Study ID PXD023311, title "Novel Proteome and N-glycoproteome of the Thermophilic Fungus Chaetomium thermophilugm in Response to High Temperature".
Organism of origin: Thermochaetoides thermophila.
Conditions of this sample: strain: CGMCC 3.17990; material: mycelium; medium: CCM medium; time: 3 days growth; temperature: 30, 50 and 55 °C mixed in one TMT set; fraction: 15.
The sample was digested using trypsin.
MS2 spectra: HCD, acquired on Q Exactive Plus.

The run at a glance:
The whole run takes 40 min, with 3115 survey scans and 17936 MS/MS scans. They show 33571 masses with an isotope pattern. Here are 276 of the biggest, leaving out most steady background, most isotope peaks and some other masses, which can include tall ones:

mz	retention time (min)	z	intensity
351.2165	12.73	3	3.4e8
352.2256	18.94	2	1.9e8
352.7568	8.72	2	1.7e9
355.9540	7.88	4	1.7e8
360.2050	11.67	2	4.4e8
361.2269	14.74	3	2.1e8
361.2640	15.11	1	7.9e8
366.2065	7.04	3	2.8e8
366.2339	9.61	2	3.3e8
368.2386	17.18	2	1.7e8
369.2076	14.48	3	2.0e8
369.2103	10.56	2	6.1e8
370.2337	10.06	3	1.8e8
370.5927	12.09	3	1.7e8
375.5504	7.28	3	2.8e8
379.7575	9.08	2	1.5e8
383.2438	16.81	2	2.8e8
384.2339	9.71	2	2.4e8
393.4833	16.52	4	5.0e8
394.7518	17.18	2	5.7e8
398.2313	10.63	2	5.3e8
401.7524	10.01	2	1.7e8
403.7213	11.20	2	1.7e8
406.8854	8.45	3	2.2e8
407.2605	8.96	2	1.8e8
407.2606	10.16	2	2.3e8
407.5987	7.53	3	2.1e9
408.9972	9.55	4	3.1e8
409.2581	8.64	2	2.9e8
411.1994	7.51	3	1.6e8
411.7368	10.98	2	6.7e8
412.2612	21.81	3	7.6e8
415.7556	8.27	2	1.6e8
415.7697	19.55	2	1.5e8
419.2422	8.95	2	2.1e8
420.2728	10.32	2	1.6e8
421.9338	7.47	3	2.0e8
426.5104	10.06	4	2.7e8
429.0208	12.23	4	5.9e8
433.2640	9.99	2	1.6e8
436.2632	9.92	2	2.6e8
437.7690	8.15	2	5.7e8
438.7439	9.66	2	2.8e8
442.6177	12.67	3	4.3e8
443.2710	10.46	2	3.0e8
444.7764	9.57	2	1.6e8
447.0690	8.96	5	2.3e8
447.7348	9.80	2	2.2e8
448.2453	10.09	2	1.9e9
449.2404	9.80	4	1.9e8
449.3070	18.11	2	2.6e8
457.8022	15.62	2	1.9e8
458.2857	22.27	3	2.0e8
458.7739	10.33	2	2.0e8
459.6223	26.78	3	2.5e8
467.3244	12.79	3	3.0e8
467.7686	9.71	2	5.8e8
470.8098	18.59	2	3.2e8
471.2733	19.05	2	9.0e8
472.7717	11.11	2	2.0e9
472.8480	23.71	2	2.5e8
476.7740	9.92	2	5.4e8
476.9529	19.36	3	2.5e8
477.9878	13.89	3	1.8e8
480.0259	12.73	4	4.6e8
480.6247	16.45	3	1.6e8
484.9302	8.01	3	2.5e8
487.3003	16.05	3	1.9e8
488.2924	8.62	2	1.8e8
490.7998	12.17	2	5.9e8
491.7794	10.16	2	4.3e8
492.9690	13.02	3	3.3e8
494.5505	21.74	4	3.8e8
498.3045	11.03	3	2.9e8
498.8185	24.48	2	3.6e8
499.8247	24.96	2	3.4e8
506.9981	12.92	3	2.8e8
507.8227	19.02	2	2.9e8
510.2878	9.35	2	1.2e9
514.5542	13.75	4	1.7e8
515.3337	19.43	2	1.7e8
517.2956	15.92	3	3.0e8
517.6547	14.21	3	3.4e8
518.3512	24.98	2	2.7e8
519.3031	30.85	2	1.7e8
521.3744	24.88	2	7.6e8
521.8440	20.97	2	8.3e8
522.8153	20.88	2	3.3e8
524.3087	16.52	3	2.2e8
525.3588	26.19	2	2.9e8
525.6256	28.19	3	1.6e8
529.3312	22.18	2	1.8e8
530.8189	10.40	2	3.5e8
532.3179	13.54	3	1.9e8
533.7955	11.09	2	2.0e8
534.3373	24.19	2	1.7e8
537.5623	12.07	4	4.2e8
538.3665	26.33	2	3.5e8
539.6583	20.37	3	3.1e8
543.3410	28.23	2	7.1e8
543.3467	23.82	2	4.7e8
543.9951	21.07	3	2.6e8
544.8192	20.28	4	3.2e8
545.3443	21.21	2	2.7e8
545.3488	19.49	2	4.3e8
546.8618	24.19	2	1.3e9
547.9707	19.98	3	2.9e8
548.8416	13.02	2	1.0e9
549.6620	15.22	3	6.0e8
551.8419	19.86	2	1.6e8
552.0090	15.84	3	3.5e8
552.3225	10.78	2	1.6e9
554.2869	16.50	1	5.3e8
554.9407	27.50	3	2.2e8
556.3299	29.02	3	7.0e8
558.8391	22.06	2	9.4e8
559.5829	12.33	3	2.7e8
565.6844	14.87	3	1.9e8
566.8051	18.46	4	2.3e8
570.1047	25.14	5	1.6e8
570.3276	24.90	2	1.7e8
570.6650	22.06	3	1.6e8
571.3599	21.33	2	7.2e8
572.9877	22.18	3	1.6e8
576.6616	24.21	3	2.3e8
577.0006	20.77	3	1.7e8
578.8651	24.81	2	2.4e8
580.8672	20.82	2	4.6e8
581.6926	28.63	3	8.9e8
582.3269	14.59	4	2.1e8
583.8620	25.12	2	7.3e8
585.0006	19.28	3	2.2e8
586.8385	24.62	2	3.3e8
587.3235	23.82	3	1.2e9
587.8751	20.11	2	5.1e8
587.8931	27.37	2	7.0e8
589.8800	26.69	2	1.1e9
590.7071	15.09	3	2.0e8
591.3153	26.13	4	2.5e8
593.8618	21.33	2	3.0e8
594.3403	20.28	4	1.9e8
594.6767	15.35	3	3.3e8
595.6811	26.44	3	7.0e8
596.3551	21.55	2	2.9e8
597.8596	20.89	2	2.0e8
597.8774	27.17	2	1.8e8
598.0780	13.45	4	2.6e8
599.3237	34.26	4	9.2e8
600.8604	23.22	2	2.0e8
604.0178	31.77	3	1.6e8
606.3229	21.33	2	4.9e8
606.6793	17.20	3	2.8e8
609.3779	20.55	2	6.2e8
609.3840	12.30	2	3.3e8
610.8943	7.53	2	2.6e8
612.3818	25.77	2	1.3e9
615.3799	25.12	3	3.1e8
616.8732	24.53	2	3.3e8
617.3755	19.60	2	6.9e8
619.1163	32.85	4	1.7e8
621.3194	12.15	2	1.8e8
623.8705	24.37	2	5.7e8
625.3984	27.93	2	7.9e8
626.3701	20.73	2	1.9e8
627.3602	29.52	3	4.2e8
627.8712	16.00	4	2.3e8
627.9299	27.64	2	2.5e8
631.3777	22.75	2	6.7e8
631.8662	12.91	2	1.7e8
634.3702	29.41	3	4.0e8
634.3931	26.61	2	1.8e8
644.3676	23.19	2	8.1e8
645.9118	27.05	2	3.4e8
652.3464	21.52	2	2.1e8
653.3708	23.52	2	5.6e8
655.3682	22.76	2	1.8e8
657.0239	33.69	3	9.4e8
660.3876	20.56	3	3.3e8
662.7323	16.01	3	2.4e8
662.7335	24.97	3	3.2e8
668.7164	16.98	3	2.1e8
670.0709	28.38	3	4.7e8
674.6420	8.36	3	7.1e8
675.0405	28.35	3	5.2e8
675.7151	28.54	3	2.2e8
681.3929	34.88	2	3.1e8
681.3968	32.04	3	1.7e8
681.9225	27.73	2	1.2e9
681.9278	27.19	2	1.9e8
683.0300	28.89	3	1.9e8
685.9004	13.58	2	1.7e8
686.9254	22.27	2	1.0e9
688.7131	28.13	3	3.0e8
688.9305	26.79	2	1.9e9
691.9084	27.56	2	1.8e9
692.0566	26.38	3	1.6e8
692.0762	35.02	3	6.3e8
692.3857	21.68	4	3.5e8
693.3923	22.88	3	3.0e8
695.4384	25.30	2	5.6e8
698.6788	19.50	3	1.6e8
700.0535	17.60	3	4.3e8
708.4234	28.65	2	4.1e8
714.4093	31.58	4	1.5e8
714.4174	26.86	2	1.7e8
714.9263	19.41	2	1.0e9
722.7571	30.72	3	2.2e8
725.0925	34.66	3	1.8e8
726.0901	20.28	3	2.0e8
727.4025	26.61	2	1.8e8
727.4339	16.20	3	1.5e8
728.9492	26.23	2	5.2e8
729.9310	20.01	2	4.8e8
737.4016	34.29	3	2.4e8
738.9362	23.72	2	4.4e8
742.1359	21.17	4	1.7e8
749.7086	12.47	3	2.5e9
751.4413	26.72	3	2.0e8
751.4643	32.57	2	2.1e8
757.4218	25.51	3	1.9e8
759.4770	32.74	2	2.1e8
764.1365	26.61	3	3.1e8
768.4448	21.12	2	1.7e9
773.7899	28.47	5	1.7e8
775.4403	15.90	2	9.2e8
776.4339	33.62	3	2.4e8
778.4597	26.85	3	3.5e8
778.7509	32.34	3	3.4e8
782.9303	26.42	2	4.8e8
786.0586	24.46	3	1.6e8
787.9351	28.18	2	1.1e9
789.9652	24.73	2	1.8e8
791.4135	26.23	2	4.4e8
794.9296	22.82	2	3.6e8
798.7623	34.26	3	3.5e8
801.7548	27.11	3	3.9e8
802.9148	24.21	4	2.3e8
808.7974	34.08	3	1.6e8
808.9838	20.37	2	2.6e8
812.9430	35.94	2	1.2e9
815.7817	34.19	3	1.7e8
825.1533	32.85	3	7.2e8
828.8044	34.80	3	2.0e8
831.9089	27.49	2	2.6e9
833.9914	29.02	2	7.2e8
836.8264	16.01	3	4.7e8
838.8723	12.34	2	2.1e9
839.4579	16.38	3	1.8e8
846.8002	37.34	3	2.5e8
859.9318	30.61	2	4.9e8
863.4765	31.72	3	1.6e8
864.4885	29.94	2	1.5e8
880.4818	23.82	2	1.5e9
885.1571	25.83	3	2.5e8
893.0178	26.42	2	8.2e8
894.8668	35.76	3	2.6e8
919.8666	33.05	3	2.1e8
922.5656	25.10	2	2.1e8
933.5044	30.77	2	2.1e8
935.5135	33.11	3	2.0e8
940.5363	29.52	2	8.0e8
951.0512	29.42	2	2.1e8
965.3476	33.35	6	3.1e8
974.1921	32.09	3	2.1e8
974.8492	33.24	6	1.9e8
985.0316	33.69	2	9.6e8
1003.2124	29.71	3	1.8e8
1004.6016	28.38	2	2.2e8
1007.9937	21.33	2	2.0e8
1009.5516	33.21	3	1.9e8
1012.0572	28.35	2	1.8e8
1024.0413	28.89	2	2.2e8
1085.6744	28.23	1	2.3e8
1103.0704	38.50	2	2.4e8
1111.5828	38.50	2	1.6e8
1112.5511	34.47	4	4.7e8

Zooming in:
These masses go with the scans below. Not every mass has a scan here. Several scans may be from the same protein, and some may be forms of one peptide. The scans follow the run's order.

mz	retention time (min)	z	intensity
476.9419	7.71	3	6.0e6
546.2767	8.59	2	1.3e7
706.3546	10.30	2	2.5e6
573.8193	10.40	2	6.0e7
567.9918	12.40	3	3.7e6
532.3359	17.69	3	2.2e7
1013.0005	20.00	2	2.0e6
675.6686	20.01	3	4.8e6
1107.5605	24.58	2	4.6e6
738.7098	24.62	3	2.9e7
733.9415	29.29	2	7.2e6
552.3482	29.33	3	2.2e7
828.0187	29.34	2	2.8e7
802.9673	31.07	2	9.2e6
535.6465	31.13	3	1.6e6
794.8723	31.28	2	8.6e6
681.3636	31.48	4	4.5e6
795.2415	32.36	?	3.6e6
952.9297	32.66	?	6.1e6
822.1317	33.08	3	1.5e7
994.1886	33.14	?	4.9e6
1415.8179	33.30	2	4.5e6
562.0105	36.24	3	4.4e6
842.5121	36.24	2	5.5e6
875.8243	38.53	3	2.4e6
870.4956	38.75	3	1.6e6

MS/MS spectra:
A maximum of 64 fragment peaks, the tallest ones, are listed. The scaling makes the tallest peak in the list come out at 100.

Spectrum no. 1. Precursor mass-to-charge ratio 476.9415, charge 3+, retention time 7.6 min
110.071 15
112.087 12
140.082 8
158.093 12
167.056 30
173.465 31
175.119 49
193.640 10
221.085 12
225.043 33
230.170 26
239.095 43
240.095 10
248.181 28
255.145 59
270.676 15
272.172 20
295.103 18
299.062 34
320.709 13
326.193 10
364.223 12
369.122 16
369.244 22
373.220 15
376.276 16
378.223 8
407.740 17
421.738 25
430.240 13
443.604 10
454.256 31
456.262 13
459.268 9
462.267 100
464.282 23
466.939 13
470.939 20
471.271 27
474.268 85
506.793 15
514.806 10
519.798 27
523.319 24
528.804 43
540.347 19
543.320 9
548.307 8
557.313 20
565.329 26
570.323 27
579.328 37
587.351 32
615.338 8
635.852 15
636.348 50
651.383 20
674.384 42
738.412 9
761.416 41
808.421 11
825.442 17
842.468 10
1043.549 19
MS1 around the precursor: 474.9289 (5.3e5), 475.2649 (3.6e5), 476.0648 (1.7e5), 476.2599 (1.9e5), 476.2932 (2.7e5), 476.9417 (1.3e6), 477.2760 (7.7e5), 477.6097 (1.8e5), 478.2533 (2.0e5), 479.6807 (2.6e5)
Candidate sequences:
* [+229.1629]-RPGQSSITTPR (prob. 99%)
Protein: Chorismate synthase (CTHT_0015480, G0S202, Chaetomium thermophilum)
Peak assignments: 112.09 = R-NH3 immonium, 158.09 = y1-NH3, 175.12 = y1, 193.64 = b1^2, 230.17 = whole tag, 255.15 = y2-NH3, 270.68 = b3^2, 272.17 = y2, 326.19 = b4-NH3^2, 373.22 = y3, 378.22 = b5^2, 421.74 = b6^2, 470.94 = prec-H2O^3, 471.27 = prec-NH3^3, 474.27 = y4, 519.80 = b8-H2O^2, 523.32 = b3-NH3, 528.80 = b8^2, 540.35 = b3, 570.32 = y5-NH3, 579.33 = b9^2, 587.35 = y5, 651.38 = b4-NH3, 674.38 = y6, 738.41 = b5-NH3, 761.42 = y7, 825.44 = b6-NH3, 842.47 = b6, 1043.55 = y10

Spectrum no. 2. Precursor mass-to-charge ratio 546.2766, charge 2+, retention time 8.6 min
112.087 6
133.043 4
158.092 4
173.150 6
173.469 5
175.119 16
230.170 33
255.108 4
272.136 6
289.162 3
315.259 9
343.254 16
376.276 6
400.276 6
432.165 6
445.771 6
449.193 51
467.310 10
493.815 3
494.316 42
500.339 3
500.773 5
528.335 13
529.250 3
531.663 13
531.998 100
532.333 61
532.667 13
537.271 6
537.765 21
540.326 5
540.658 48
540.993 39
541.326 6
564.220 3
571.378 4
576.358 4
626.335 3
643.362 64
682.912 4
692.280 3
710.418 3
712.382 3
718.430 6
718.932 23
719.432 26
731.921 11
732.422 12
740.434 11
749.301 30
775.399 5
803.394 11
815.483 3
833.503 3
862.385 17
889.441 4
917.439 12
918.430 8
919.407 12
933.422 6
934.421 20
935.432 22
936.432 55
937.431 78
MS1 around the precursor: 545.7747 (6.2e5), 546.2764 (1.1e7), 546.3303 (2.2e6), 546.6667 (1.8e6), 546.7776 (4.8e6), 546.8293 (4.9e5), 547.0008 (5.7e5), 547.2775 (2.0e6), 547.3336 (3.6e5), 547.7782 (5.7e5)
Candidate sequences:
* [+229.1629]-LGQDC[+57.0215]NR (prob. 99%)
Protein: P-type Na(+) transporter (CTHT_0030720, G0S451, Chaetomium thermophilum)
Peak assignments: 112.09 = R-NH3 immonium, 133.04 = C(cam) immonium, 158.09 = y1-NH3, 175.12 = y1, 230.17 = whole tag, 272.14 = y2-NH3, 289.16 = y2, 315.26 = a1, 343.25 = b1, 400.28 = b2, 432.17 = y3-NH3, 449.19 = y3, 500.34 = a3, 528.34 = b3, 537.27 = prec-H2O^2, 537.77 = prec-NH3^2, 564.22 = y4, 626.34 = b4-NH3, 643.36 = b4, 692.28 = y5, 749.30 = y6, 775.40 = a5, 803.39 = b5, 889.44 = a6, 917.44 = b6

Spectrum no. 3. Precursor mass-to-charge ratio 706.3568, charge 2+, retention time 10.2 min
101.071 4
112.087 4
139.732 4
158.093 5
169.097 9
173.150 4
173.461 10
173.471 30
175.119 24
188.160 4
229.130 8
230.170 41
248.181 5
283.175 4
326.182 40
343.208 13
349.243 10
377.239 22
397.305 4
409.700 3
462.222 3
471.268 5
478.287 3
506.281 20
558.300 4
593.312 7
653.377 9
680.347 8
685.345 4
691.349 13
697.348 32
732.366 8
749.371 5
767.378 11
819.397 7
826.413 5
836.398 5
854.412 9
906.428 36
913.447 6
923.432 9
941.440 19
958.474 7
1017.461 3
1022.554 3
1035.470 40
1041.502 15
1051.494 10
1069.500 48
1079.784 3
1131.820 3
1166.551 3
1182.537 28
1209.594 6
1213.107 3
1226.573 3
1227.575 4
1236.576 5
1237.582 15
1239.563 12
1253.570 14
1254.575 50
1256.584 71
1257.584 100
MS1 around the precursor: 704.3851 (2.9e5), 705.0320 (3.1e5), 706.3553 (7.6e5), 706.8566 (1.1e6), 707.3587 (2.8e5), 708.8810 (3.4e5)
Candidate sequences:
* [+229.1629]-FESSSSSQPAR (prob. 99%)
Protein: non-specific serine/threonine protein kinase (CTHT_0024900, G0S5N5, Chaetomium thermophilum)
Peak assignments: 101.07 = Q immonium, 112.09 = R-NH3 immonium, 158.09 = y1-NH3, 169.10 = internal PA, 175.12 = y1, 229.13 = y2-NH3, 230.17 = whole tag, 326.18 = y3-NH3, 343.21 = y3, 349.24 = a1, 377.24 = b1, 471.27 = y4, 478.29 = a2, 506.28 = b2, 558.30 = y5, 593.31 = b3, 680.35 = b4, 697.35 = prec-H2O^2, 732.37 = y7, 749.37 = b5-H2O, 767.38 = b5, 819.40 = y8, 826.41 = a6, 836.40 = b6-H2O, 854.41 = b6, 906.43 = y9, 913.45 = a7, 923.43 = b7-H2O, 941.44 = b7, 1017.46 = y10-H2O, 1035.47 = y10, 1041.50 = a8, 1051.49 = b8-H2O, 1069.50 = b8, 1166.55 = b9, 1209.59 = a10, 1237.58 = b10

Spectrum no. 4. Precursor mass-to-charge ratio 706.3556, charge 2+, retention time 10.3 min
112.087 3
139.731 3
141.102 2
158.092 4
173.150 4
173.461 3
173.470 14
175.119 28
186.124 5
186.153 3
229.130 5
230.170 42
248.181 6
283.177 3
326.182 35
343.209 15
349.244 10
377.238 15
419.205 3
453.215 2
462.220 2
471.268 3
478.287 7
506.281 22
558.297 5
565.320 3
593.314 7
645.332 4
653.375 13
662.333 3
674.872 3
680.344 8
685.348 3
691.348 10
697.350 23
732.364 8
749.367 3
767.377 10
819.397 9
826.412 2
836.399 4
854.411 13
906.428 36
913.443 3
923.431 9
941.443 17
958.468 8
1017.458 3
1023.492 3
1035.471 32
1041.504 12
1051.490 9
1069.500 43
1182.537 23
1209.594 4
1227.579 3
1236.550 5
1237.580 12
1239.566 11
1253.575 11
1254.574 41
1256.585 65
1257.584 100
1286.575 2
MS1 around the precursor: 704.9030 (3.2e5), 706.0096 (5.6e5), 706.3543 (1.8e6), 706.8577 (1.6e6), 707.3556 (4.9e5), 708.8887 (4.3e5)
Same precursor as scan 3 and at about the same time. Shared peaks include that scan's y1, y3, y4, y5, y7, y8, y9 and y10.
Candidate sequences:
* [+229.1629]-FESSSSSQPAR (prob. 99%)
Protein: non-specific serine/threonine protein kinase (CTHT_0024900, G0S5N5, Chaetomium thermophilum)
Peak assignments: 112.09 = R-NH3 immonium, 158.09 = y1-NH3, 175.12 = y1, 229.13 = y2-NH3, 230.17 = whole tag, 326.18 = y3-NH3, 343.21 = y3, 349.24 = a1, 377.24 = b1, 471.27 = y4, 478.29 = a2, 506.28 = b2, 558.30 = y5, 565.32 = a3, 593.31 = b3, 645.33 = y6, 662.33 = b4-H2O, 680.34 = b4, 697.35 = prec-H2O^2, 732.36 = y7, 749.37 = b5-H2O, 767.38 = b5, 819.40 = y8, 826.41 = a6, 836.40 = b6-H2O, 854.41 = b6, 906.43 = y9, 913.44 = a7, 923.43 = b7-H2O, 941.44 = b7, 1017.46 = y10-H2O, 1035.47 = y10, 1041.50 = a8, 1051.49 = b8-H2O, 1069.50 = b8, 1209.59 = a10, 1237.58 = b10

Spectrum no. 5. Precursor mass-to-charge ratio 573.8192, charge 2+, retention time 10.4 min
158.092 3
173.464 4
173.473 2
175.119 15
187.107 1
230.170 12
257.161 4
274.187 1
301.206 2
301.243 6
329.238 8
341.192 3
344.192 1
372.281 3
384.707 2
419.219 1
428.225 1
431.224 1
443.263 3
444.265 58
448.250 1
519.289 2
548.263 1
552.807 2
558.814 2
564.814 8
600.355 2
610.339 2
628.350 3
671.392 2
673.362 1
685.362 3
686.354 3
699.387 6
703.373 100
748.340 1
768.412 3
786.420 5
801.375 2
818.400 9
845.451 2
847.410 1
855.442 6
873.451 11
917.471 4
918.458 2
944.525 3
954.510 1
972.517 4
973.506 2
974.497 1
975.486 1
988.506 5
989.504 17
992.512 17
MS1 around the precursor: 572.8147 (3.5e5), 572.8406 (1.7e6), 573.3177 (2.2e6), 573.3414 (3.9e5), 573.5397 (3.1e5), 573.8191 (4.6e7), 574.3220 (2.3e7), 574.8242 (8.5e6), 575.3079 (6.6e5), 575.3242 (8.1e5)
Candidate sequences:
* [+229.1629]-VDPSASSVR (prob. 99%)
Protein: Presequence translocated-associated motor subunit PAM17 (CTHT_0055970, G0SC53, Chaetomium thermophilum)
Peak assignments: 158.09 = y1-NH3, 175.12 = y1, 187.11 = internal SV, 230.17 = whole tag, 257.16 = y2-NH3, 274.19 = y2, 301.24 = a1, 329.24 = b1, 344.19 = y3-NH3, 431.22 = y4-NH3, 444.27 = b2, 448.25 = y4, 519.29 = y5, 564.81 = prec-H2O^2, 610.34 = b4-H2O, 628.35 = b4, 671.39 = a5, 685.36 = y7-H2O, 699.39 = b5, 703.37 = y7, 768.41 = b6-H2O, 786.42 = b6, 801.38 = y8-NH3, 818.40 = y8, 845.45 = a7, 855.44 = b7-H2O, 873.45 = b7, 944.53 = a8, 954.51 = b8-H2O, 972.52 = b8
Probably mixed in: [+229.1629]-AVAEMNQR (2+), giving 548.26 = y4, 600.36 = b4, 748.34 = y6, 847.41 = y7

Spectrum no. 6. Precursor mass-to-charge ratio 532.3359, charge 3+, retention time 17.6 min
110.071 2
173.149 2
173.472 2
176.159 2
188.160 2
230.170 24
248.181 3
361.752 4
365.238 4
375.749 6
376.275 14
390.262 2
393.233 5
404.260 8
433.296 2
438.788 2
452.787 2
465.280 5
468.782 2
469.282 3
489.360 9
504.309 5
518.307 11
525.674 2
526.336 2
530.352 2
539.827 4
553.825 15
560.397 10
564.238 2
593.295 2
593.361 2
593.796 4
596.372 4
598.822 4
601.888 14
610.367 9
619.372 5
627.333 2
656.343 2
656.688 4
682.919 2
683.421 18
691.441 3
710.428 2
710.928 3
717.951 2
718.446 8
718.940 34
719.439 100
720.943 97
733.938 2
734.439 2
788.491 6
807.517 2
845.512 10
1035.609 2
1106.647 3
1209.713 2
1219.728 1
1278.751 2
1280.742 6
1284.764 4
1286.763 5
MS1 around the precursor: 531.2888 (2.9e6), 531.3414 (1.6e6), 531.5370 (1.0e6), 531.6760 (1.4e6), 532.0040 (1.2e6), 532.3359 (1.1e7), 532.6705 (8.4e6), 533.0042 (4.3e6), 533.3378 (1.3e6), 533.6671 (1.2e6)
Candidate sequences:
* [+229.1629]-YK[+229.1629]GPMAIK[+229.1629] (prob. 99%)
Protein: Presequence translocated-associated motor subunit PAM17 (CTHT_0055970, G0SC53, Chaetomium thermophilum)
Peak assignments: 230.17 = whole tag, 365.24 = a1, 375.75 = b2^2, 376.28 = y1, 393.23 = b1, 404.26 = b3^2, 452.79 = b4^2, 489.36 = y2, 518.31 = b5^2, 526.34 = prec-H2O^3, 553.83 = b6^2, 560.40 = y3, 601.89 = y7^2, 610.37 = b7^2, 691.44 = y4, 788.49 = y5, 807.52 = b3, 845.51 = y6, 1035.61 = b5, 1106.65 = b6, 1219.73 = b7

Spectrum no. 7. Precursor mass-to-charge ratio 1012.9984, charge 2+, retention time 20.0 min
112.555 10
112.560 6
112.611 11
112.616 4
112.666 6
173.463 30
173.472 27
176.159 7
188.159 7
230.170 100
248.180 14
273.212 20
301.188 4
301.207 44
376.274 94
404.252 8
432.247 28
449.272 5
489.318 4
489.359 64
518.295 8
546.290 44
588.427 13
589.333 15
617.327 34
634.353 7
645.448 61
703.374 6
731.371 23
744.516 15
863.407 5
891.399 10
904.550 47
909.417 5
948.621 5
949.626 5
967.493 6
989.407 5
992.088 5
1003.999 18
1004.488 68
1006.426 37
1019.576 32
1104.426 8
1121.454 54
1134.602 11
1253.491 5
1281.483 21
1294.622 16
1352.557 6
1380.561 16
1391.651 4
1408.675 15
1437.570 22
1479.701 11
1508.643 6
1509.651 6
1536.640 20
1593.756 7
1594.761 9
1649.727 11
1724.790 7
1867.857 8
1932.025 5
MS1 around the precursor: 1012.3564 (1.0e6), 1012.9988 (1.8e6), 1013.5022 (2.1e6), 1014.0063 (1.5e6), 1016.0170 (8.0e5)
Candidate sequences:
* [+229.1629]-AMNANC[+57.0215]DDC[+57.0215]VGVLK[+229.1629] (prob. 99%)
Protein: CBM1 domain-containing protein (CTHT_0021880, G0S3N4, Chaetomium thermophilum)
Peak assignments: 230.17 = whole tag, 273.21 = a1, 301.21 = b1, 376.27 = y1, 404.25 = a2, 432.25 = b2, 489.36 = y2, 518.30 = a3, 546.29 = b3, 588.43 = y3, 589.33 = a4, 617.33 = b4, 645.45 = y4, 703.37 = a5, 731.37 = b5, 744.52 = y5, 863.41 = a6, 891.40 = b6, 904.55 = y6, 989.41 = b7-NH3, 1004.00 = prec-H2O^2, 1004.49 = prec-NH3^2, 1006.43 = b7, 1019.58 = y7, 1104.43 = b8-NH3, 1121.45 = b8, 1134.60 = y8, 1253.49 = a9, 1281.48 = b9, 1294.62 = y9, 1352.56 = a10, 1380.56 = b10, 1391.65 = y10-NH3, 1408.68 = y10, 1437.57 = b11, 1479.70 = y11, 1508.64 = a12, 1509.65 = a12+i, 1536.64 = b12, 1593.76 = y12, 1594.76 = y12+i, 1649.73 = b13, 1724.79 = y13

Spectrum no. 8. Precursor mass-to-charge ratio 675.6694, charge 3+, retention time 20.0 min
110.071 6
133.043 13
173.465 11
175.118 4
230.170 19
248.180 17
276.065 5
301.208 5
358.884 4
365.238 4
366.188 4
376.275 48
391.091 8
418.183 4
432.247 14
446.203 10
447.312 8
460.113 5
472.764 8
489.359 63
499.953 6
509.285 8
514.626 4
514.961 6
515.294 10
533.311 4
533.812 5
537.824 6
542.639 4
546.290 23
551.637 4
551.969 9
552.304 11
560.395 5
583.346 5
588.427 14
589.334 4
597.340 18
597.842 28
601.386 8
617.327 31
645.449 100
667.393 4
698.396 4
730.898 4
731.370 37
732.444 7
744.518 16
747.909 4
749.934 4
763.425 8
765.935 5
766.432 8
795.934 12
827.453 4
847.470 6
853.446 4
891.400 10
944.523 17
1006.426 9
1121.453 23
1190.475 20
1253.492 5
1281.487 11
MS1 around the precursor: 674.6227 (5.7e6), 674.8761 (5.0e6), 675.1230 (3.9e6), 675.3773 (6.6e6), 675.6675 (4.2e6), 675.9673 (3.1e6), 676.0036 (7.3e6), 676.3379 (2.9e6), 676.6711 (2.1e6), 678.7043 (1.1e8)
The same neutral mass as scan 7, in a different charge state and at about the same time. Recurring here: that scan's b7, b8, b9, y1, y2, y3, y4 and y5.
Candidate sequences:
* [+229.1629]-AMNANC[+57.0215]DDC[+57.0215]VGVLK[+229.1629] (prob. 99%)
Protein: CBM1 domain-containing protein (CTHT_0021880, G0S3N4, Chaetomium thermophilum)
Peak assignments: 133.04 = C(cam) immonium, 230.17 = whole tag, 276.07 = internal C[+57.0215]D, 301.21 = b1, 376.28 = y1, 391.09 = internal C[+57.0215]DD, 432.25 = b2, 489.36 = y2, 546.29 = b3, 588.43 = y3, 589.33 = a4, 617.33 = b4, 645.45 = y4, 731.37 = b5, 744.52 = y5, 891.40 = b6, 1006.43 = b7, 1121.45 = b8, 1253.49 = a9, 1281.49 = b9

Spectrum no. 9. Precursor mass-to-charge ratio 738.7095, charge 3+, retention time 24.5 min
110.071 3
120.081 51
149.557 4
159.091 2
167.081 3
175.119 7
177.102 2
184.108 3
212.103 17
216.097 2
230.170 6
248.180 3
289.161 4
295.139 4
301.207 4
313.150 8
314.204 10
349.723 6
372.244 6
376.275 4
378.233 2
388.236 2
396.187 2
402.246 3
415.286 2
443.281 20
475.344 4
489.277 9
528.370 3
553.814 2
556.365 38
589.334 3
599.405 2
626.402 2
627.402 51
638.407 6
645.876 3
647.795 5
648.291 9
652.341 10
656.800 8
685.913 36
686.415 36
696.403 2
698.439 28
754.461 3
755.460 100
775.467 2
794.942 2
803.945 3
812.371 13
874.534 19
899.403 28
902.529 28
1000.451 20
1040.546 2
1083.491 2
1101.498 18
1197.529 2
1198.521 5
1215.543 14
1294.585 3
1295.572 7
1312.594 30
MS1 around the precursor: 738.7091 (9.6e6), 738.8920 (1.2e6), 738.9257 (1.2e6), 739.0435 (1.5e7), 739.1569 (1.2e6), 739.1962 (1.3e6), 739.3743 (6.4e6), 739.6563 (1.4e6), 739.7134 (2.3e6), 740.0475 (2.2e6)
Candidate sequences:
* [+229.1629]-AAALAAGFPNTTSC[+57.0215]YSLNR (prob. 99%)
Protein: 3-ketoacyl-CoA thiolase-like protein (CTHT_0064710, G0SG18, Chaetomium thermophilum)
Peak assignments: 120.08 = F immonium, 175.12 = y1, 184.11 = internal PN-CO, 212.10 = internal PN, 216.10 = internal NT, 230.17 = whole tag, 289.16 = y2, 295.14 = internal PNT-H2O, 301.21 = b1, 313.15 = internal PNT, 372.24 = b2, 402.25 = y3, 415.29 = a3, 443.28 = b3, 489.28 = y4, 528.37 = a4, 556.37 = b4, 599.41 = a5, 627.40 = b5, 647.80 = y11-H2O^2, 648.29 = y11-NH3^2, 652.34 = y5, 656.80 = y11^2, 698.44 = b6, 755.46 = b7, 812.37 = y6, 874.53 = a8, 899.40 = y7, 902.53 = b8, 1000.45 = y8, 1083.49 = y9-H2O, 1101.50 = y9, 1197.53 = y10-H2O, 1198.52 = y10-NH3, 1215.54 = y10, 1294.59 = y11-H2O, 1295.57 = y11-NH3, 1312.59 = y11

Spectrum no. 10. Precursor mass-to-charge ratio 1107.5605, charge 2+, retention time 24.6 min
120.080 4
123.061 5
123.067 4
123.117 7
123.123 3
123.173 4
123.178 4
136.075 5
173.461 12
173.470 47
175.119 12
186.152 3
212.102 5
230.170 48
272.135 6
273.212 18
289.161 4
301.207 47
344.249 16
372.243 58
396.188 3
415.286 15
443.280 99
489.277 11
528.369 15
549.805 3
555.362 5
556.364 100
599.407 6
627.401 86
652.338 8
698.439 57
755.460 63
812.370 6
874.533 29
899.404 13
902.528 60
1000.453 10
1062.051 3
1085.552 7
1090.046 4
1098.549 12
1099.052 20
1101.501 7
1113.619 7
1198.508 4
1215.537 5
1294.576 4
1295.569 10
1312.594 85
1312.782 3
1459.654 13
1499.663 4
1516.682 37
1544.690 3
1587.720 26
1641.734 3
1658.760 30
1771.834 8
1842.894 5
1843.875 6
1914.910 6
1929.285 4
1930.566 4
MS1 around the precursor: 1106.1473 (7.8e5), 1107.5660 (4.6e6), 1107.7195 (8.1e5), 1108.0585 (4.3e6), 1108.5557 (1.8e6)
Same neutral mass as scan 9, at another charge and at about the same time. Recurring here: that scan's y4, y5, y6, y7, y8, y9, y10 and y11.
Candidate sequences:
* [+229.1629]-AAALAAGFPNTTSC[+57.0215]YSLNR (prob. 99%)
Protein: 3-ketoacyl-CoA thiolase-like protein (CTHT_0064710, G0SG18, Chaetomium thermophilum)
Peak assignments: 120.08 = F immonium, 136.08 = Y immonium, 175.12 = y1, 212.10 = internal PN, 230.17 = whole tag, 272.14 = y2-NH3, 273.21 = a1, 289.16 = y2, 301.21 = b1, 344.25 = a2, 372.24 = b2, 415.29 = a3, 443.28 = b3, 489.28 = y4, 528.37 = a4, 556.36 = b4, 599.41 = a5, 627.40 = b5, 652.34 = y5, 698.44 = b6, 755.46 = b7, 812.37 = y6, 874.53 = a8, 899.40 = y7, 902.53 = b8, 1000.45 = y8, 1098.55 = prec-H2O^2, 1099.05 = prec-NH3^2, 1101.50 = y9, 1113.62 = b10, 1198.51 = y10-NH3, 1215.54 = y10, 1294.58 = y11-H2O, 1295.57 = y11-NH3, 1312.59 = y11, 1459.65 = y12, 1499.66 = y13-NH3, 1516.68 = y13, 1587.72 = y14, 1641.73 = y15-NH3, 1658.76 = y15, 1771.83 = y16

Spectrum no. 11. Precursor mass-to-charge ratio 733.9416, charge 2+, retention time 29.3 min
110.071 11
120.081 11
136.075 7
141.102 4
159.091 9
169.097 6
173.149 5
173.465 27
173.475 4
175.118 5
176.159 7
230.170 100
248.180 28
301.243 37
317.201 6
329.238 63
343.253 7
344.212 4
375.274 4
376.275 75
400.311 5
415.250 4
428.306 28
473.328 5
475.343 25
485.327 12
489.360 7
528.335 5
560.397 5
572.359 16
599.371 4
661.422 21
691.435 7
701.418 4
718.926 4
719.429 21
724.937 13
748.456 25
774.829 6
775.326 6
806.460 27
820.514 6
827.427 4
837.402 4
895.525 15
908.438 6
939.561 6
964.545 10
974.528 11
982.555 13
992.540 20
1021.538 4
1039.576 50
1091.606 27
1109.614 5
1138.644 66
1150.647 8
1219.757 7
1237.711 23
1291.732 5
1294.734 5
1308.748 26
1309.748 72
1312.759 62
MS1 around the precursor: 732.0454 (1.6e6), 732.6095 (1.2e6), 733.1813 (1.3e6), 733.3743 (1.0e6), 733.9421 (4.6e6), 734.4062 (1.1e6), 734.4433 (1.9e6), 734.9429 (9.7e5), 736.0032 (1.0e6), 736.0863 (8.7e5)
Candidate sequences:
* [+229.1629]-VVGSFSWVK[+229.1629] (prob. 99%)
Protein: Enoyl CoA hydratase-like protein (CTHT_0052590, G0SDQ2, Chaetomium thermophilum)
Peak assignments: 120.08 = F immonium, 159.09 = W immonium, 230.17 = whole tag, 301.24 = a1, 329.24 = b1, 376.28 = y1, 400.31 = a2, 428.31 = b2, 475.34 = y2, 485.33 = b3, 572.36 = b4, 661.42 = y3, 691.44 = a5, 701.42 = b5-H2O, 719.43 = b5, 724.94 = prec-H2O^2, 748.46 = y4, 806.46 = b6, 895.53 = y5, 964.55 = y6-H2O, 974.53 = b7-H2O, 982.56 = y6, 992.54 = b7, 1039.58 = y7, 1091.61 = b8, 1138.64 = y8

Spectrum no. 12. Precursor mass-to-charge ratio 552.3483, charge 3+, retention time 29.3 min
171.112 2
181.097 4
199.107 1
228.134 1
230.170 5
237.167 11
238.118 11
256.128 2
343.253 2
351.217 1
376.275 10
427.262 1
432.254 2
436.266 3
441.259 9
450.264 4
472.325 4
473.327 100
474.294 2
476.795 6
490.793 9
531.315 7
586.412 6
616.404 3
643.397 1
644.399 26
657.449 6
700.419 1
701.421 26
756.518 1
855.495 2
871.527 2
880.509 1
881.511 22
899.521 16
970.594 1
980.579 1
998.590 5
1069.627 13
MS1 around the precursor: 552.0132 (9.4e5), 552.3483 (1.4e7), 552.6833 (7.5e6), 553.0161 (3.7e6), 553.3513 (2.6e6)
Candidate sequences:
* [+229.1629]-IMGIGPTVAIPK[+229.1629] (prob. 99%)
Protein: 3-ketoacyl-CoA thiolase-like protein (CTHT_0064710, G0SG18, Chaetomium thermophilum)
Peak assignments: 171.11 = internal GI, 181.10 = internal PT-H2O, 199.11 = internal PT, 228.13 = internal GIG, 230.17 = whole tag, 237.17 = y2^2, 238.12 = internal GPT-H2O, 256.13 = internal GPT, 343.25 = b1, 376.28 = y1, 473.33 = y2, 474.29 = b2, 531.32 = b3, 586.41 = y3, 616.40 = a4, 644.40 = b4, 657.45 = y4, 701.42 = b5, 756.52 = y5, 871.53 = a7, 881.51 = b7-H2O, 899.52 = b7, 970.59 = a8, 980.58 = b8-H2O, 998.59 = b8, 1069.63 = b9

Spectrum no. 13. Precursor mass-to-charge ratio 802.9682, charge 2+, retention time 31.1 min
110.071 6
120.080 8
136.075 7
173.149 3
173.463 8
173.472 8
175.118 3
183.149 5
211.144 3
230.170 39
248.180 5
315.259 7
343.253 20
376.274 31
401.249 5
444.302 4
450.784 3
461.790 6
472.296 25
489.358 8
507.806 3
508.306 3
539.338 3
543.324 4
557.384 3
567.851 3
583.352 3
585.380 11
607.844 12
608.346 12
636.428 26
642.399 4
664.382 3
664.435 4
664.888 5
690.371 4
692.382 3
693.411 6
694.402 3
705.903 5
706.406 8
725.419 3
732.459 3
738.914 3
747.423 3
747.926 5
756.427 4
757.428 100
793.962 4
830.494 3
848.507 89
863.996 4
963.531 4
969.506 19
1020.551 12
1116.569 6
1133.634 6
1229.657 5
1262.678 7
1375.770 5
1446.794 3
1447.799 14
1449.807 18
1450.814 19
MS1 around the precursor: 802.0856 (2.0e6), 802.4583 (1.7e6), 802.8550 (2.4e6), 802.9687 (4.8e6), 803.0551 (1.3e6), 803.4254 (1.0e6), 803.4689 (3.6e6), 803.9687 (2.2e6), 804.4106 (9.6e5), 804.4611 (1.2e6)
Candidate sequences:
* [+229.1629]-LELGDPDFLK[+229.1629] (prob. 99%)
Protein: Gamma-glutamyltranspeptidase-like protein (CTHT_0004630, G0RXX5, Chaetomium thermophilum)
Peak assignments: 120.08 = F immonium, 230.17 = whole tag, 315.26 = a1, 343.25 = b1, 376.27 = y1, 444.30 = a2, 472.30 = b2, 489.36 = y2, 557.38 = a3, 585.38 = b3, 636.43 = y3, 642.40 = b4, 757.43 = b5, 793.96 = prec-H2O^2, 830.49 = y5-H2O, 848.51 = y5, 963.53 = y6, 969.51 = b7, 1020.55 = y7, 1116.57 = b8, 1133.63 = y8, 1229.66 = b9, 1262.68 = y9

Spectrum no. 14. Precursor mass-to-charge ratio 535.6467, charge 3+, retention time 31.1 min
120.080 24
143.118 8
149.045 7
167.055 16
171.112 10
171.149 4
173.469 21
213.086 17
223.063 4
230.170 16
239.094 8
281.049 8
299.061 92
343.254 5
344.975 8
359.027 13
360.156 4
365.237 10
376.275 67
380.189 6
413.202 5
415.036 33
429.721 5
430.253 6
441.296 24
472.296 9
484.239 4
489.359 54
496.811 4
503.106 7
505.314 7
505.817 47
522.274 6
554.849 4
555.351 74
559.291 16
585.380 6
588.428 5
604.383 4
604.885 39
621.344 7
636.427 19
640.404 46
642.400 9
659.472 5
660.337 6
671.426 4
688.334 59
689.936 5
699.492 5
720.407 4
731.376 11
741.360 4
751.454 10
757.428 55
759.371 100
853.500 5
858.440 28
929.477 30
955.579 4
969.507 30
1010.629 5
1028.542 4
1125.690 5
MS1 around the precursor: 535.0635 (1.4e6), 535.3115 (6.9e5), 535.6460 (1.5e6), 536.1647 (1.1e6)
The same neutral mass as scan 13, at another charge and at about the same time. Recurring here: scan 13's b2, b3, b4, b5, b7, y1, y2 and y3.
Candidate sequences:
* [+229.1629]-LELGDPDFLK[+229.1629] (prob. 99%)
Protein: Gamma-glutamyltranspeptidase-like protein (CTHT_0004630, G0RXX5, Chaetomium thermophilum)
Peak assignments: 120.08 = F immonium, 230.17 = whole tag, 343.25 = b1, 360.16 = internal PDF, 376.28 = y1, 472.30 = b2, 489.36 = y2, 585.38 = b3, 636.43 = y3, 642.40 = b4, 751.45 = y4, 757.43 = b5, 969.51 = b7

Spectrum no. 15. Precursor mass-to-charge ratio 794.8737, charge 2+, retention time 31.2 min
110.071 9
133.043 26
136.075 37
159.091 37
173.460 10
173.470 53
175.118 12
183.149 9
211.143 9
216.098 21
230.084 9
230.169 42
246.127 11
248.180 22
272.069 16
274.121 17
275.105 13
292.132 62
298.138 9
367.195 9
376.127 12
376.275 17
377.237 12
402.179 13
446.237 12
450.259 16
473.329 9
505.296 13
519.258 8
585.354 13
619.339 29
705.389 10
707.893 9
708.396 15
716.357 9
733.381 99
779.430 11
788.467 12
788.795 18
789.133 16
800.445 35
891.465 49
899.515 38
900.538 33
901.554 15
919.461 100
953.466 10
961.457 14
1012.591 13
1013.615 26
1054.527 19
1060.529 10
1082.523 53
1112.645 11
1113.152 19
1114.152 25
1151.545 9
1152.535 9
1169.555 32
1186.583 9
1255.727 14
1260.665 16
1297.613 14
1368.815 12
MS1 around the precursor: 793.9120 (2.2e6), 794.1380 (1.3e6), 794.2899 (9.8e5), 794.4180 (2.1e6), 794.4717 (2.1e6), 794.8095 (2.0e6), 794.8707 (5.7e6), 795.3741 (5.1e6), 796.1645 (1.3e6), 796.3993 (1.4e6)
Candidate sequences:
* [+229.1629]-FQNNWYSQC[+57.0215]L (prob. 99%)
Protein: Putative cellulose binding protein (CTHT_0050130, G0SBF9, Chaetomium thermophilum)
Peak assignments: 133.04 = C(cam) immonium, 136.08 = Y immonium, 159.09 = W immonium, 230.17 = whole tag, 274.12 = y2-H2O, 292.13 = y2, 376.13 = internal SQC[+57.0215], 377.24 = b1, 402.18 = y3-H2O, 505.30 = b2, 619.34 = b3, 705.39 = a4, 716.36 = b4-NH3, 733.38 = b4, 891.47 = a5, 919.46 = b5, 1054.53 = a6, 1082.52 = b6, 1151.55 = b7-H2O, 1152.54 = b7-NH3, 1169.56 = b7, 1297.61 = b8
Probably mixed in: [+229.1629]-NQLTNVLLNQLAAEK[+229.1629]PR (3+), giving 175.12 = y1, 585.35 = b3, 800.45 = b5, 899.52 = b6, 900.54 = y6, 1012.59 = b7, 1255.73 = y9, 1368.82 = y10

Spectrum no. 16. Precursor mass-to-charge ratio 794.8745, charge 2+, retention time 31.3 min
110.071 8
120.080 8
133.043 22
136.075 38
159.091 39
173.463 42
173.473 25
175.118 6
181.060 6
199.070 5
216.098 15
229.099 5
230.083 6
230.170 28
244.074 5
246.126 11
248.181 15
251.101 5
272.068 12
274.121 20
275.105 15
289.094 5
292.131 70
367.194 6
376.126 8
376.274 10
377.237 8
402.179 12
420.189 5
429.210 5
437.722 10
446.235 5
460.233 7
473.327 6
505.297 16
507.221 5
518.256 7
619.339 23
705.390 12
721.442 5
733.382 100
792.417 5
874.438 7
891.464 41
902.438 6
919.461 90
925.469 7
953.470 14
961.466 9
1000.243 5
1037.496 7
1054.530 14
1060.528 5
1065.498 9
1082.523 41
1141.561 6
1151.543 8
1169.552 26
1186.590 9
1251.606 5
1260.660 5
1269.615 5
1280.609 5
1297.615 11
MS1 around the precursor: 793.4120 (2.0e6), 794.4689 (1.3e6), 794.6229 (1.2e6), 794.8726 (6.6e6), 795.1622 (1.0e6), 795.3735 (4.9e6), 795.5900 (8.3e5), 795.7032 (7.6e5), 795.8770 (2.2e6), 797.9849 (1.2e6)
The same precursor as scan 15 and at about the same time. Recurring here: that scan's b2, b3, b4, b5, b6, b7, b8 and y2.
Candidate sequences:
* [+229.1629]-FQNNWYSQC[+57.0215]L (prob. 99%)
Protein: Putative cellulose binding protein (CTHT_0050130, G0SBF9, Chaetomium thermophilum)
Peak assignments: 120.08 = F immonium, 133.04 = C(cam) immonium, 136.08 = Y immonium, 159.09 = W immonium, 216.10 = internal SQ, 230.17 = whole tag, 251.10 = internal YS, 274.12 = y2-H2O, 289.09 = internal QC[+57.0215], 292.13 = y2, 376.13 = internal SQC[+57.0215], 377.24 = b1, 402.18 = y3-H2O, 420.19 = y3, 505.30 = b2, 507.22 = y4, 619.34 = b3, 705.39 = a4, 733.38 = b4, 891.46 = a5, 902.44 = b5-NH3, 919.46 = b5, 1054.53 = a6, 1065.50 = b6-NH3, 1082.52 = b6, 1141.56 = a7, 1151.54 = b7-H2O, 1169.55 = b7, 1269.62 = a8, 1297.62 = b8

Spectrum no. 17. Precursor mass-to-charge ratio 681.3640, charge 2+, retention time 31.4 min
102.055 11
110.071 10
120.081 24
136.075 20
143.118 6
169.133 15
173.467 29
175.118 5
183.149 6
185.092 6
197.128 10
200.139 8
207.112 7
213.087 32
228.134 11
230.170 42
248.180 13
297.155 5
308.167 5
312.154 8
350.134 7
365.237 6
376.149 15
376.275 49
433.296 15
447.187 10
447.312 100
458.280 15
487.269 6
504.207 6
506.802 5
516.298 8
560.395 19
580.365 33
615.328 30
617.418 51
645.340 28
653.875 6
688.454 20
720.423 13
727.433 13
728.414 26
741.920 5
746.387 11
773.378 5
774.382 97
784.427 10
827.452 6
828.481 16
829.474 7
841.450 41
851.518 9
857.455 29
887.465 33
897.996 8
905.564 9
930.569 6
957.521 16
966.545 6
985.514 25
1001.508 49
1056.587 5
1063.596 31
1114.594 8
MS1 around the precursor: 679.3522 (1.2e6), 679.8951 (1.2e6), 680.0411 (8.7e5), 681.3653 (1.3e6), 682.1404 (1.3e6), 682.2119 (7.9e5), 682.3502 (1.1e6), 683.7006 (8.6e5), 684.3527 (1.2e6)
Candidate sequences: no reliable match
A peptide near this m/z would explain some peaks: [+229.1629]-ATNEEINISFDPVPDYAGIAK[+229.1629] (4+), giving 376.28 = y1, 447.31 = y2, 516.30 = b3, 560.40 = y3, 617.42 = y4, 645.34 = b4, 688.45 = y5, 774.38 = b5, 851.52 = y6, 887.47 = b6, 966.55 = y7, 1001.51 = b7, 1063.60 = y8, 1114.59 = b8

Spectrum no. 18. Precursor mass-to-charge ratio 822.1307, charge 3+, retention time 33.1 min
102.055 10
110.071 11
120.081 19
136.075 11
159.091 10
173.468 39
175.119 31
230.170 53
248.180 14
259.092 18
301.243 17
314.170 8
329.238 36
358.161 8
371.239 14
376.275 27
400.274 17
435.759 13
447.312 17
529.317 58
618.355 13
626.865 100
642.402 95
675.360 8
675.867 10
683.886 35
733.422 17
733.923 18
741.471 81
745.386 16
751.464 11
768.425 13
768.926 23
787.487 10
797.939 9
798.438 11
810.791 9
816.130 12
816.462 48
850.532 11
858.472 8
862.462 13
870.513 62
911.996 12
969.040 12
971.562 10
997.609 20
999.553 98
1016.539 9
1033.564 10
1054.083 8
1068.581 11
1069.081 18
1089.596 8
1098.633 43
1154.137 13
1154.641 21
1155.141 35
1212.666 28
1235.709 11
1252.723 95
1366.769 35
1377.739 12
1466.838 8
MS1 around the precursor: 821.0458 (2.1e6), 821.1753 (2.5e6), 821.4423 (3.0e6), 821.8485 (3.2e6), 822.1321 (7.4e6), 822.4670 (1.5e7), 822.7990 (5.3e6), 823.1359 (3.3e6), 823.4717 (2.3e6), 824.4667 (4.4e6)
Candidate sequences: unassigned

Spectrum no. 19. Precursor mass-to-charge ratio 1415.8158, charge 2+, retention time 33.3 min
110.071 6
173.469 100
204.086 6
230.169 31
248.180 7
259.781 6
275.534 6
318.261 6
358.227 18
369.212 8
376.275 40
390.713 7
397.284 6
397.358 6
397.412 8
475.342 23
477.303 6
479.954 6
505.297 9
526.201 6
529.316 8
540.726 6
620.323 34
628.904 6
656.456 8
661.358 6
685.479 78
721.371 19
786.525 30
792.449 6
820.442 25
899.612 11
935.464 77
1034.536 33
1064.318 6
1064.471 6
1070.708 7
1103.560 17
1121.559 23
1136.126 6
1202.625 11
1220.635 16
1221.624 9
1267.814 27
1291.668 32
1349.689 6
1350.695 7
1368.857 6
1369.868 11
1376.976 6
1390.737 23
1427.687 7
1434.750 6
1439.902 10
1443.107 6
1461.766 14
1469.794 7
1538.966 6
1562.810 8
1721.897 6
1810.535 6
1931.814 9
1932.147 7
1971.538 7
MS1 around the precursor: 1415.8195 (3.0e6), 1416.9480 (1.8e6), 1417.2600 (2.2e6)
Candidate sequences:
* [+229.1629]-QFDTVDVSVAVATPTGLITPIVK[+229.1629] with an M+1 precursor (prob. 99%)
Protein: Dihydrolipoyllysine-residue acetyltransferase component of pyruvate dehydrogenase complex, mitochondrial (CTHT_0032020, G0S4X6, Chaetomium thermophilum)
Peak assignments: 230.17 = whole tag, 358.23 = b1, 369.21 = internal VATP, 376.28 = y1, 475.34 = y2, 477.30 = a2, 505.30 = b2, 620.32 = b3, 685.48 = y4, 721.37 = b4, 786.53 = y5, 820.44 = b5, 899.61 = y6, 935.46 = b6, 1034.54 = b7, 1103.56 = b8-H2O, 1121.56 = b8, 1202.63 = b9-H2O, 1220.64 = b9, 1267.81 = y10, 1291.67 = b10, 1368.86 = y11, 1369.87 = y11+i, 1390.74 = b11, 1439.90 = y12, 1461.77 = b12, 1538.97 = y13, 1562.81 = b13

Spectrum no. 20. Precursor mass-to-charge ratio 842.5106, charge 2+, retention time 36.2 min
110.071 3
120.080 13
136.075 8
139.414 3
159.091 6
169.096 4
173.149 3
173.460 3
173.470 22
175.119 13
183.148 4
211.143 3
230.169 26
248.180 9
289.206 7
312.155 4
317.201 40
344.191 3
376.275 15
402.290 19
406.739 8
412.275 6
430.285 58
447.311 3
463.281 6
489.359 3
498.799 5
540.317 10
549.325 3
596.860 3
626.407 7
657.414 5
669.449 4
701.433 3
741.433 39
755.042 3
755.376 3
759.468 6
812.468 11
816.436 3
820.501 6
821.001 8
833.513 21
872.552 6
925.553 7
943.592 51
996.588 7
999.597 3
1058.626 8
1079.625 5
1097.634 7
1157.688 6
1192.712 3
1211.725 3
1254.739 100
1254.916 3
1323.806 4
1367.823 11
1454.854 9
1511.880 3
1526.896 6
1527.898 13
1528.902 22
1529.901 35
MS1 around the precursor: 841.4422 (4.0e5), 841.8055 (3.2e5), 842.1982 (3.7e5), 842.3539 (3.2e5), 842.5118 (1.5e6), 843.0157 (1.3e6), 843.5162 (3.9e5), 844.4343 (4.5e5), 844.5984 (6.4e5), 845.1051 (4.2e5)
Candidate sequences:
* [+229.1629]-SLPVDALATILSVR (prob. 99%)
Protein: Letm1 RBD domain-containing protein (CTHT_0016190, G0S270, Chaetomium thermophilum)
Peak assignments: 175.12 = y1, 183.15 = internal LP-CO, 211.14 = internal LP, 230.17 = whole tag, 289.21 = a1, 312.16 = internal PVD, 317.20 = b1, 344.19 = y3-NH3, 402.29 = a2, 412.28 = b2-H2O, 430.29 = b2, 626.41 = b4, 741.43 = b5, 759.47 = y7, 812.47 = b6, 833.51 = prec-H2O^2, 872.55 = y8, 925.55 = b7, 943.59 = y9, 996.59 = b8, 1058.63 = y10, 1079.63 = b9-H2O, 1097.63 = b9, 1157.69 = y11, 1192.71 = b10-H2O, 1254.74 = y12, 1323.81 = b11, 1367.82 = y13

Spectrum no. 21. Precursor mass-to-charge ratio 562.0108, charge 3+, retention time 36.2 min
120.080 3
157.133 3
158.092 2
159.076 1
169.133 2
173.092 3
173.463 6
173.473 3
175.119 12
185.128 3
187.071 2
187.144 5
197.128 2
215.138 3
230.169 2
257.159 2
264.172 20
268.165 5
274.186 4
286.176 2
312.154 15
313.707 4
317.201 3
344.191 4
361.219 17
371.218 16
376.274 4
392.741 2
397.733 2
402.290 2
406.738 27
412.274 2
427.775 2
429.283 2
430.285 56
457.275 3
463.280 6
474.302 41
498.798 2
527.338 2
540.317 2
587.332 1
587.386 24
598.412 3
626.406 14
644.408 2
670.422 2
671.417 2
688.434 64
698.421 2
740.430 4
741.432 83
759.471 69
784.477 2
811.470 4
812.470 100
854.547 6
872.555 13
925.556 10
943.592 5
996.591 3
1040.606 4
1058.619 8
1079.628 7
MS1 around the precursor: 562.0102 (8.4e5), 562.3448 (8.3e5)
Same neutral mass as scan 20, at another charge and at about the same time. The peaks in common include that scan's b6, b7, b8, y1, y7, y8, y9 and y10.
Candidate sequences:
* [+229.1629]-SLPVDALATILSVR (prob. 99%)
Protein: Letm1 RBD domain-containing protein (CTHT_0016190, G0S270, Chaetomium thermophilum)
Peak assignments: 157.13 = internal AL-CO, 158.09 = y1-NH3, 159.08 = internal DA-CO, 169.13 = internal PV-CO, 173.09 = internal AT, 175.12 = y1, 185.13 = internal AL, 187.07 = internal DA, 187.14 = internal TI-CO, 197.13 = internal PV, 215.14 = internal TI, 230.17 = whole tag, 257.16 = y2-NH3, 268.17 = internal LAT-H2O, 274.19 = y2, 286.18 = internal LAT, 312.15 = internal PVD, 317.20 = b1, 344.19 = y3-NH3, 361.22 = y3, 402.29 = a2, 412.27 = b2-H2O, 427.78 = y8-H2O^2, 430.29 = b2, 457.28 = y4-NH3, 474.30 = y4, 527.34 = b3, 587.39 = y5, 598.41 = a4, 626.41 = b4, 670.42 = y6-H2O, 688.43 = y6, 741.43 = b5, 759.47 = y7, 784.48 = a6, 812.47 = b6, 854.55 = y8-H2O, 872.56 = y8, 925.56 = b7, 943.59 = y9, 996.59 = b8, 1040.61 = y10-H2O, 1058.62 = y10, 1079.63 = b9-H2O

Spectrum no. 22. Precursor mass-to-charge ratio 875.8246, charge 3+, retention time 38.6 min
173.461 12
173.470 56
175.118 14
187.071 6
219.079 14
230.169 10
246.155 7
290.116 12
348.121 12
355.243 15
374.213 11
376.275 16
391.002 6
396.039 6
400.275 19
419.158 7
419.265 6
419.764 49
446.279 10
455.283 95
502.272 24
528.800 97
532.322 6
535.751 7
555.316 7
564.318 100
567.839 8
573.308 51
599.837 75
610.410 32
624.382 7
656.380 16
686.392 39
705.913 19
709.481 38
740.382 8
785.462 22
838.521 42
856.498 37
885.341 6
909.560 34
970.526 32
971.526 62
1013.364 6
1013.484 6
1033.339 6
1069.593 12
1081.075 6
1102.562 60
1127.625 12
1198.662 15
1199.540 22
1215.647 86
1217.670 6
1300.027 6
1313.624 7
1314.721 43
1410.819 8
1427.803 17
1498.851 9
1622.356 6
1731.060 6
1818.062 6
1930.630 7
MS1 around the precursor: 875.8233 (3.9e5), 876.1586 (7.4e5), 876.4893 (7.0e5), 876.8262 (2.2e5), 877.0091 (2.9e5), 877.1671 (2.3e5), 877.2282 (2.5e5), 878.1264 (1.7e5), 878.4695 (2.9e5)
Candidate sequences:
* [+229.1629]-AVPIVEAM[+15.9949]AALVIMDAVLAQQAR (prob. 99%)
Protein: Chorismate synthase (CTHT_0015480, G0S202, Chaetomium thermophilum)
Peak assignments: 175.12 = y1, 187.07 = internal DA, 219.08 = internal AM[+15.9949], 230.17 = whole tag, 246.16 = y2, 290.12 = internal AM[+15.9949]A, 348.12 = internal EAM[+15.9949], 374.21 = y3, 400.28 = b2, 419.16 = internal EAM[+15.9949]A, 502.27 = y4, 573.31 = y5, 610.41 = b4, 686.39 = y6, 709.48 = b5, 785.46 = y7, 838.52 = b6, 856.50 = y8, 909.56 = b7, 971.53 = y9, 1102.56 = y10, 1127.63 = b9, 1198.66 = b10, 1215.65 = y11, 1314.72 = y12, 1410.82 = b12, 1427.80 = y13, 1498.85 = y14

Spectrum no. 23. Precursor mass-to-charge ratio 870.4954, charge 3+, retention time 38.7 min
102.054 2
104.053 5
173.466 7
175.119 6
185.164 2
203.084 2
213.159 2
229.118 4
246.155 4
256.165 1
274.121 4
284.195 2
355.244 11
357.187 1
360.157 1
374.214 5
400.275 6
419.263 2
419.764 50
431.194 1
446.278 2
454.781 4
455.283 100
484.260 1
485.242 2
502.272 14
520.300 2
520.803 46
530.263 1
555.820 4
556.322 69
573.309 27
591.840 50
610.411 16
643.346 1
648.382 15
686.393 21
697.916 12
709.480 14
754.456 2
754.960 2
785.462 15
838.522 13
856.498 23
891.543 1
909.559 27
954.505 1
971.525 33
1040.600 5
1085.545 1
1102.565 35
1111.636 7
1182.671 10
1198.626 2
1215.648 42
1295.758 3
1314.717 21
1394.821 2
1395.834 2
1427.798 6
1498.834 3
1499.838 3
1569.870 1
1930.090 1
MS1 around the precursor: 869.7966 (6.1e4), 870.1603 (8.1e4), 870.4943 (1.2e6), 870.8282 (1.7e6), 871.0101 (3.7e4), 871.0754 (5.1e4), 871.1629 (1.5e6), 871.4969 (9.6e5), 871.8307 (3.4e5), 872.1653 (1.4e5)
Relative to scan 22, the neutral mass is about 15.99 Da lighter. Shared peaks include that scan's y7, y8, y9, y10, y11, y12, y13 and y14. Moved by the same mass: scan 22's b9 to 1111.64, b10 to 1182.67, b12 to 1394.82.
Candidate sequences:
* [+229.1629]-AVPIVEAMAALVIMDAVLAQQAR (prob. 99%)
Protein: Chorismate synthase (CTHT_0015480, G0S202, Chaetomium thermophilum)
Peak assignments: 102.05 = E immonium, 104.05 = M immonium, 175.12 = y1, 185.16 = internal IV-CO, 203.08 = internal AM, 213.16 = internal IV, 229.12 = internal VE, 246.16 = y2, 256.17 = internal AAL, 274.12 = internal AMA, 284.20 = internal ALV, 357.19 = y3-NH3, 360.16 = internal IMD, 374.21 = y3, 400.28 = b2, 431.19 = internal VEAM, 484.26 = y4-H2O, 485.24 = y4-NH3, 502.27 = y4, 573.31 = y5, 610.41 = b4, 686.39 = y6, 709.48 = b5, 785.46 = y7, 838.52 = b6, 856.50 = y8, 891.54 = b7-H2O, 909.56 = b7, 954.51 = y9-NH3, 971.53 = y9, 1040.60 = b8, 1085.55 = y10-NH3, 1102.57 = y10, 1111.64 = b9, 1182.67 = b10, 1198.63 = y11-NH3, 1215.65 = y11, 1295.76 = b11, 1314.72 = y12, 1394.82 = b12, 1395.83 = b12+i, 1427.80 = y13, 1498.83 = y14, 1499.84 = y14+i, 1569.87 = y15

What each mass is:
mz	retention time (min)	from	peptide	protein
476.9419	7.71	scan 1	[+229.1629]-RPGQSSITTPR	Chorismate synthase (G0S202)
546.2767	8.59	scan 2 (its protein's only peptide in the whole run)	[+229.1629]-LGQDC[+57.0215]NR	P-type Na(+) transporter (G0S451) (rests on one peptide)
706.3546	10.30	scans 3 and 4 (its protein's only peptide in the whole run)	[+229.1629]-FESSSSSQPAR	non-specific serine/threonine protein kinase (G0S5N5) (rests on one peptide)
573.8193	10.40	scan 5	[+229.1629]-VDPSASSVR	Presequence translocated-associated motor subunit PAM17 (G0SC53)
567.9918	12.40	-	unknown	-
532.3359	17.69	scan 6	[+229.1629]-YK[+229.1629]GPMAIK[+229.1629]	Presequence translocated-associated motor subunit PAM17 (G0SC53)
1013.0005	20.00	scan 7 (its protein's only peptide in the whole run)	[+229.1629]-AMNANC[+57.0215]DDC[+57.0215]VGVLK[+229.1629]	CBM1 domain-containing protein (G0S3N4) (rests on one peptide)
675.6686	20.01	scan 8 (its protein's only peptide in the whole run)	[+229.1629]-AMNANC[+57.0215]DDC[+57.0215]VGVLK[+229.1629]	CBM1 domain-containing protein (G0S3N4) (rests on one peptide)
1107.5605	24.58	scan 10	[+229.1629]-AAALAAGFPNTTSC[+57.0215]YSLNR	3-ketoacyl-CoA thiolase-like protein (G0SG18)
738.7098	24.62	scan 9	[+229.1629]-AAALAAGFPNTTSC[+57.0215]YSLNR	3-ketoacyl-CoA thiolase-like protein (G0SG18)
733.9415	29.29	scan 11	[+229.1629]-VVGSFSWVK[+229.1629]	Enoyl CoA hydratase-like protein (G0SDQ2)
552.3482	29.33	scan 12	[+229.1629]-IMGIGPTVAIPK[+229.1629]	3-ketoacyl-CoA thiolase-like protein (G0SG18)
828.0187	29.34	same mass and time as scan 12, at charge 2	[+229.1629]-IMGIGPTVAIPK[+229.1629]	3-ketoacyl-CoA thiolase-like protein (G0SG18)
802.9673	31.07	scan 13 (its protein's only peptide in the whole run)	[+229.1629]-LELGDPDFLK[+229.1629]	Gamma-glutamyltranspeptidase-like protein (G0RXX5) (rests on one peptide)
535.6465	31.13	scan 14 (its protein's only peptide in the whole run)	[+229.1629]-LELGDPDFLK[+229.1629]	Gamma-glutamyltranspeptidase-like protein (G0RXX5) (rests on one peptide)
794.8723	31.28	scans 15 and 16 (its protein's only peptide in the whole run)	[+229.1629]-FQNNWYSQC[+57.0215]L	Putative cellulose binding protein (G0SBF9) (rests on one peptide)
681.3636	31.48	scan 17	unknown	-
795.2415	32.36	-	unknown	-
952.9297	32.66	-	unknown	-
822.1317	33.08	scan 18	unknown	-
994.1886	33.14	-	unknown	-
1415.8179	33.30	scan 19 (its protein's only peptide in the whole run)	[+229.1629]-QFDTVDVSVAVATPTGLITPIVK[+229.1629] with an M+1 precursor	CTHT_0032020 (rests on one peptide)
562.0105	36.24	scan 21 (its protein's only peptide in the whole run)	[+229.1629]-SLPVDALATILSVR	Letm1 RBD domain-containing protein (G0S270) (rests on one peptide)
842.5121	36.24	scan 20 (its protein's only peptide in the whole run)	[+229.1629]-SLPVDALATILSVR	Letm1 RBD domain-containing protein (G0S270) (rests on one peptide)
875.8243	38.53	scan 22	[+229.1629]-AVPIVEAM[+15.9949]AALVIMDAVLAQQAR	Chorismate synthase (G0S202)
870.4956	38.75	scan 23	[+229.1629]-AVPIVEAMAALVIMDAVLAQQAR	Chorismate synthase (G0S202)

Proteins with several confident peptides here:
- Scans 1, 22 and 23: 2 peptides of Chorismate synthase (CTHT_0015480, G0S202, Chaetomium thermophilum). These scans cover residues 47-57 and 373-395 of its 427 residues.
- Scans 5 and 6: 2 peptides of Presequence translocated-associated motor subunit PAM17 (CTHT_0055970, G0SC53, Chaetomium thermophilum). These scans cover residues 206-213 and 226-234 of its 269 residues.
- Scans 9, 10 and 12: 2 peptides of 3-ketoacyl-CoA thiolase-like protein (CTHT_0064710, G0SG18, Chaetomium thermophilum). These scans cover residues 94-112 and 309-320 of its 415 residues.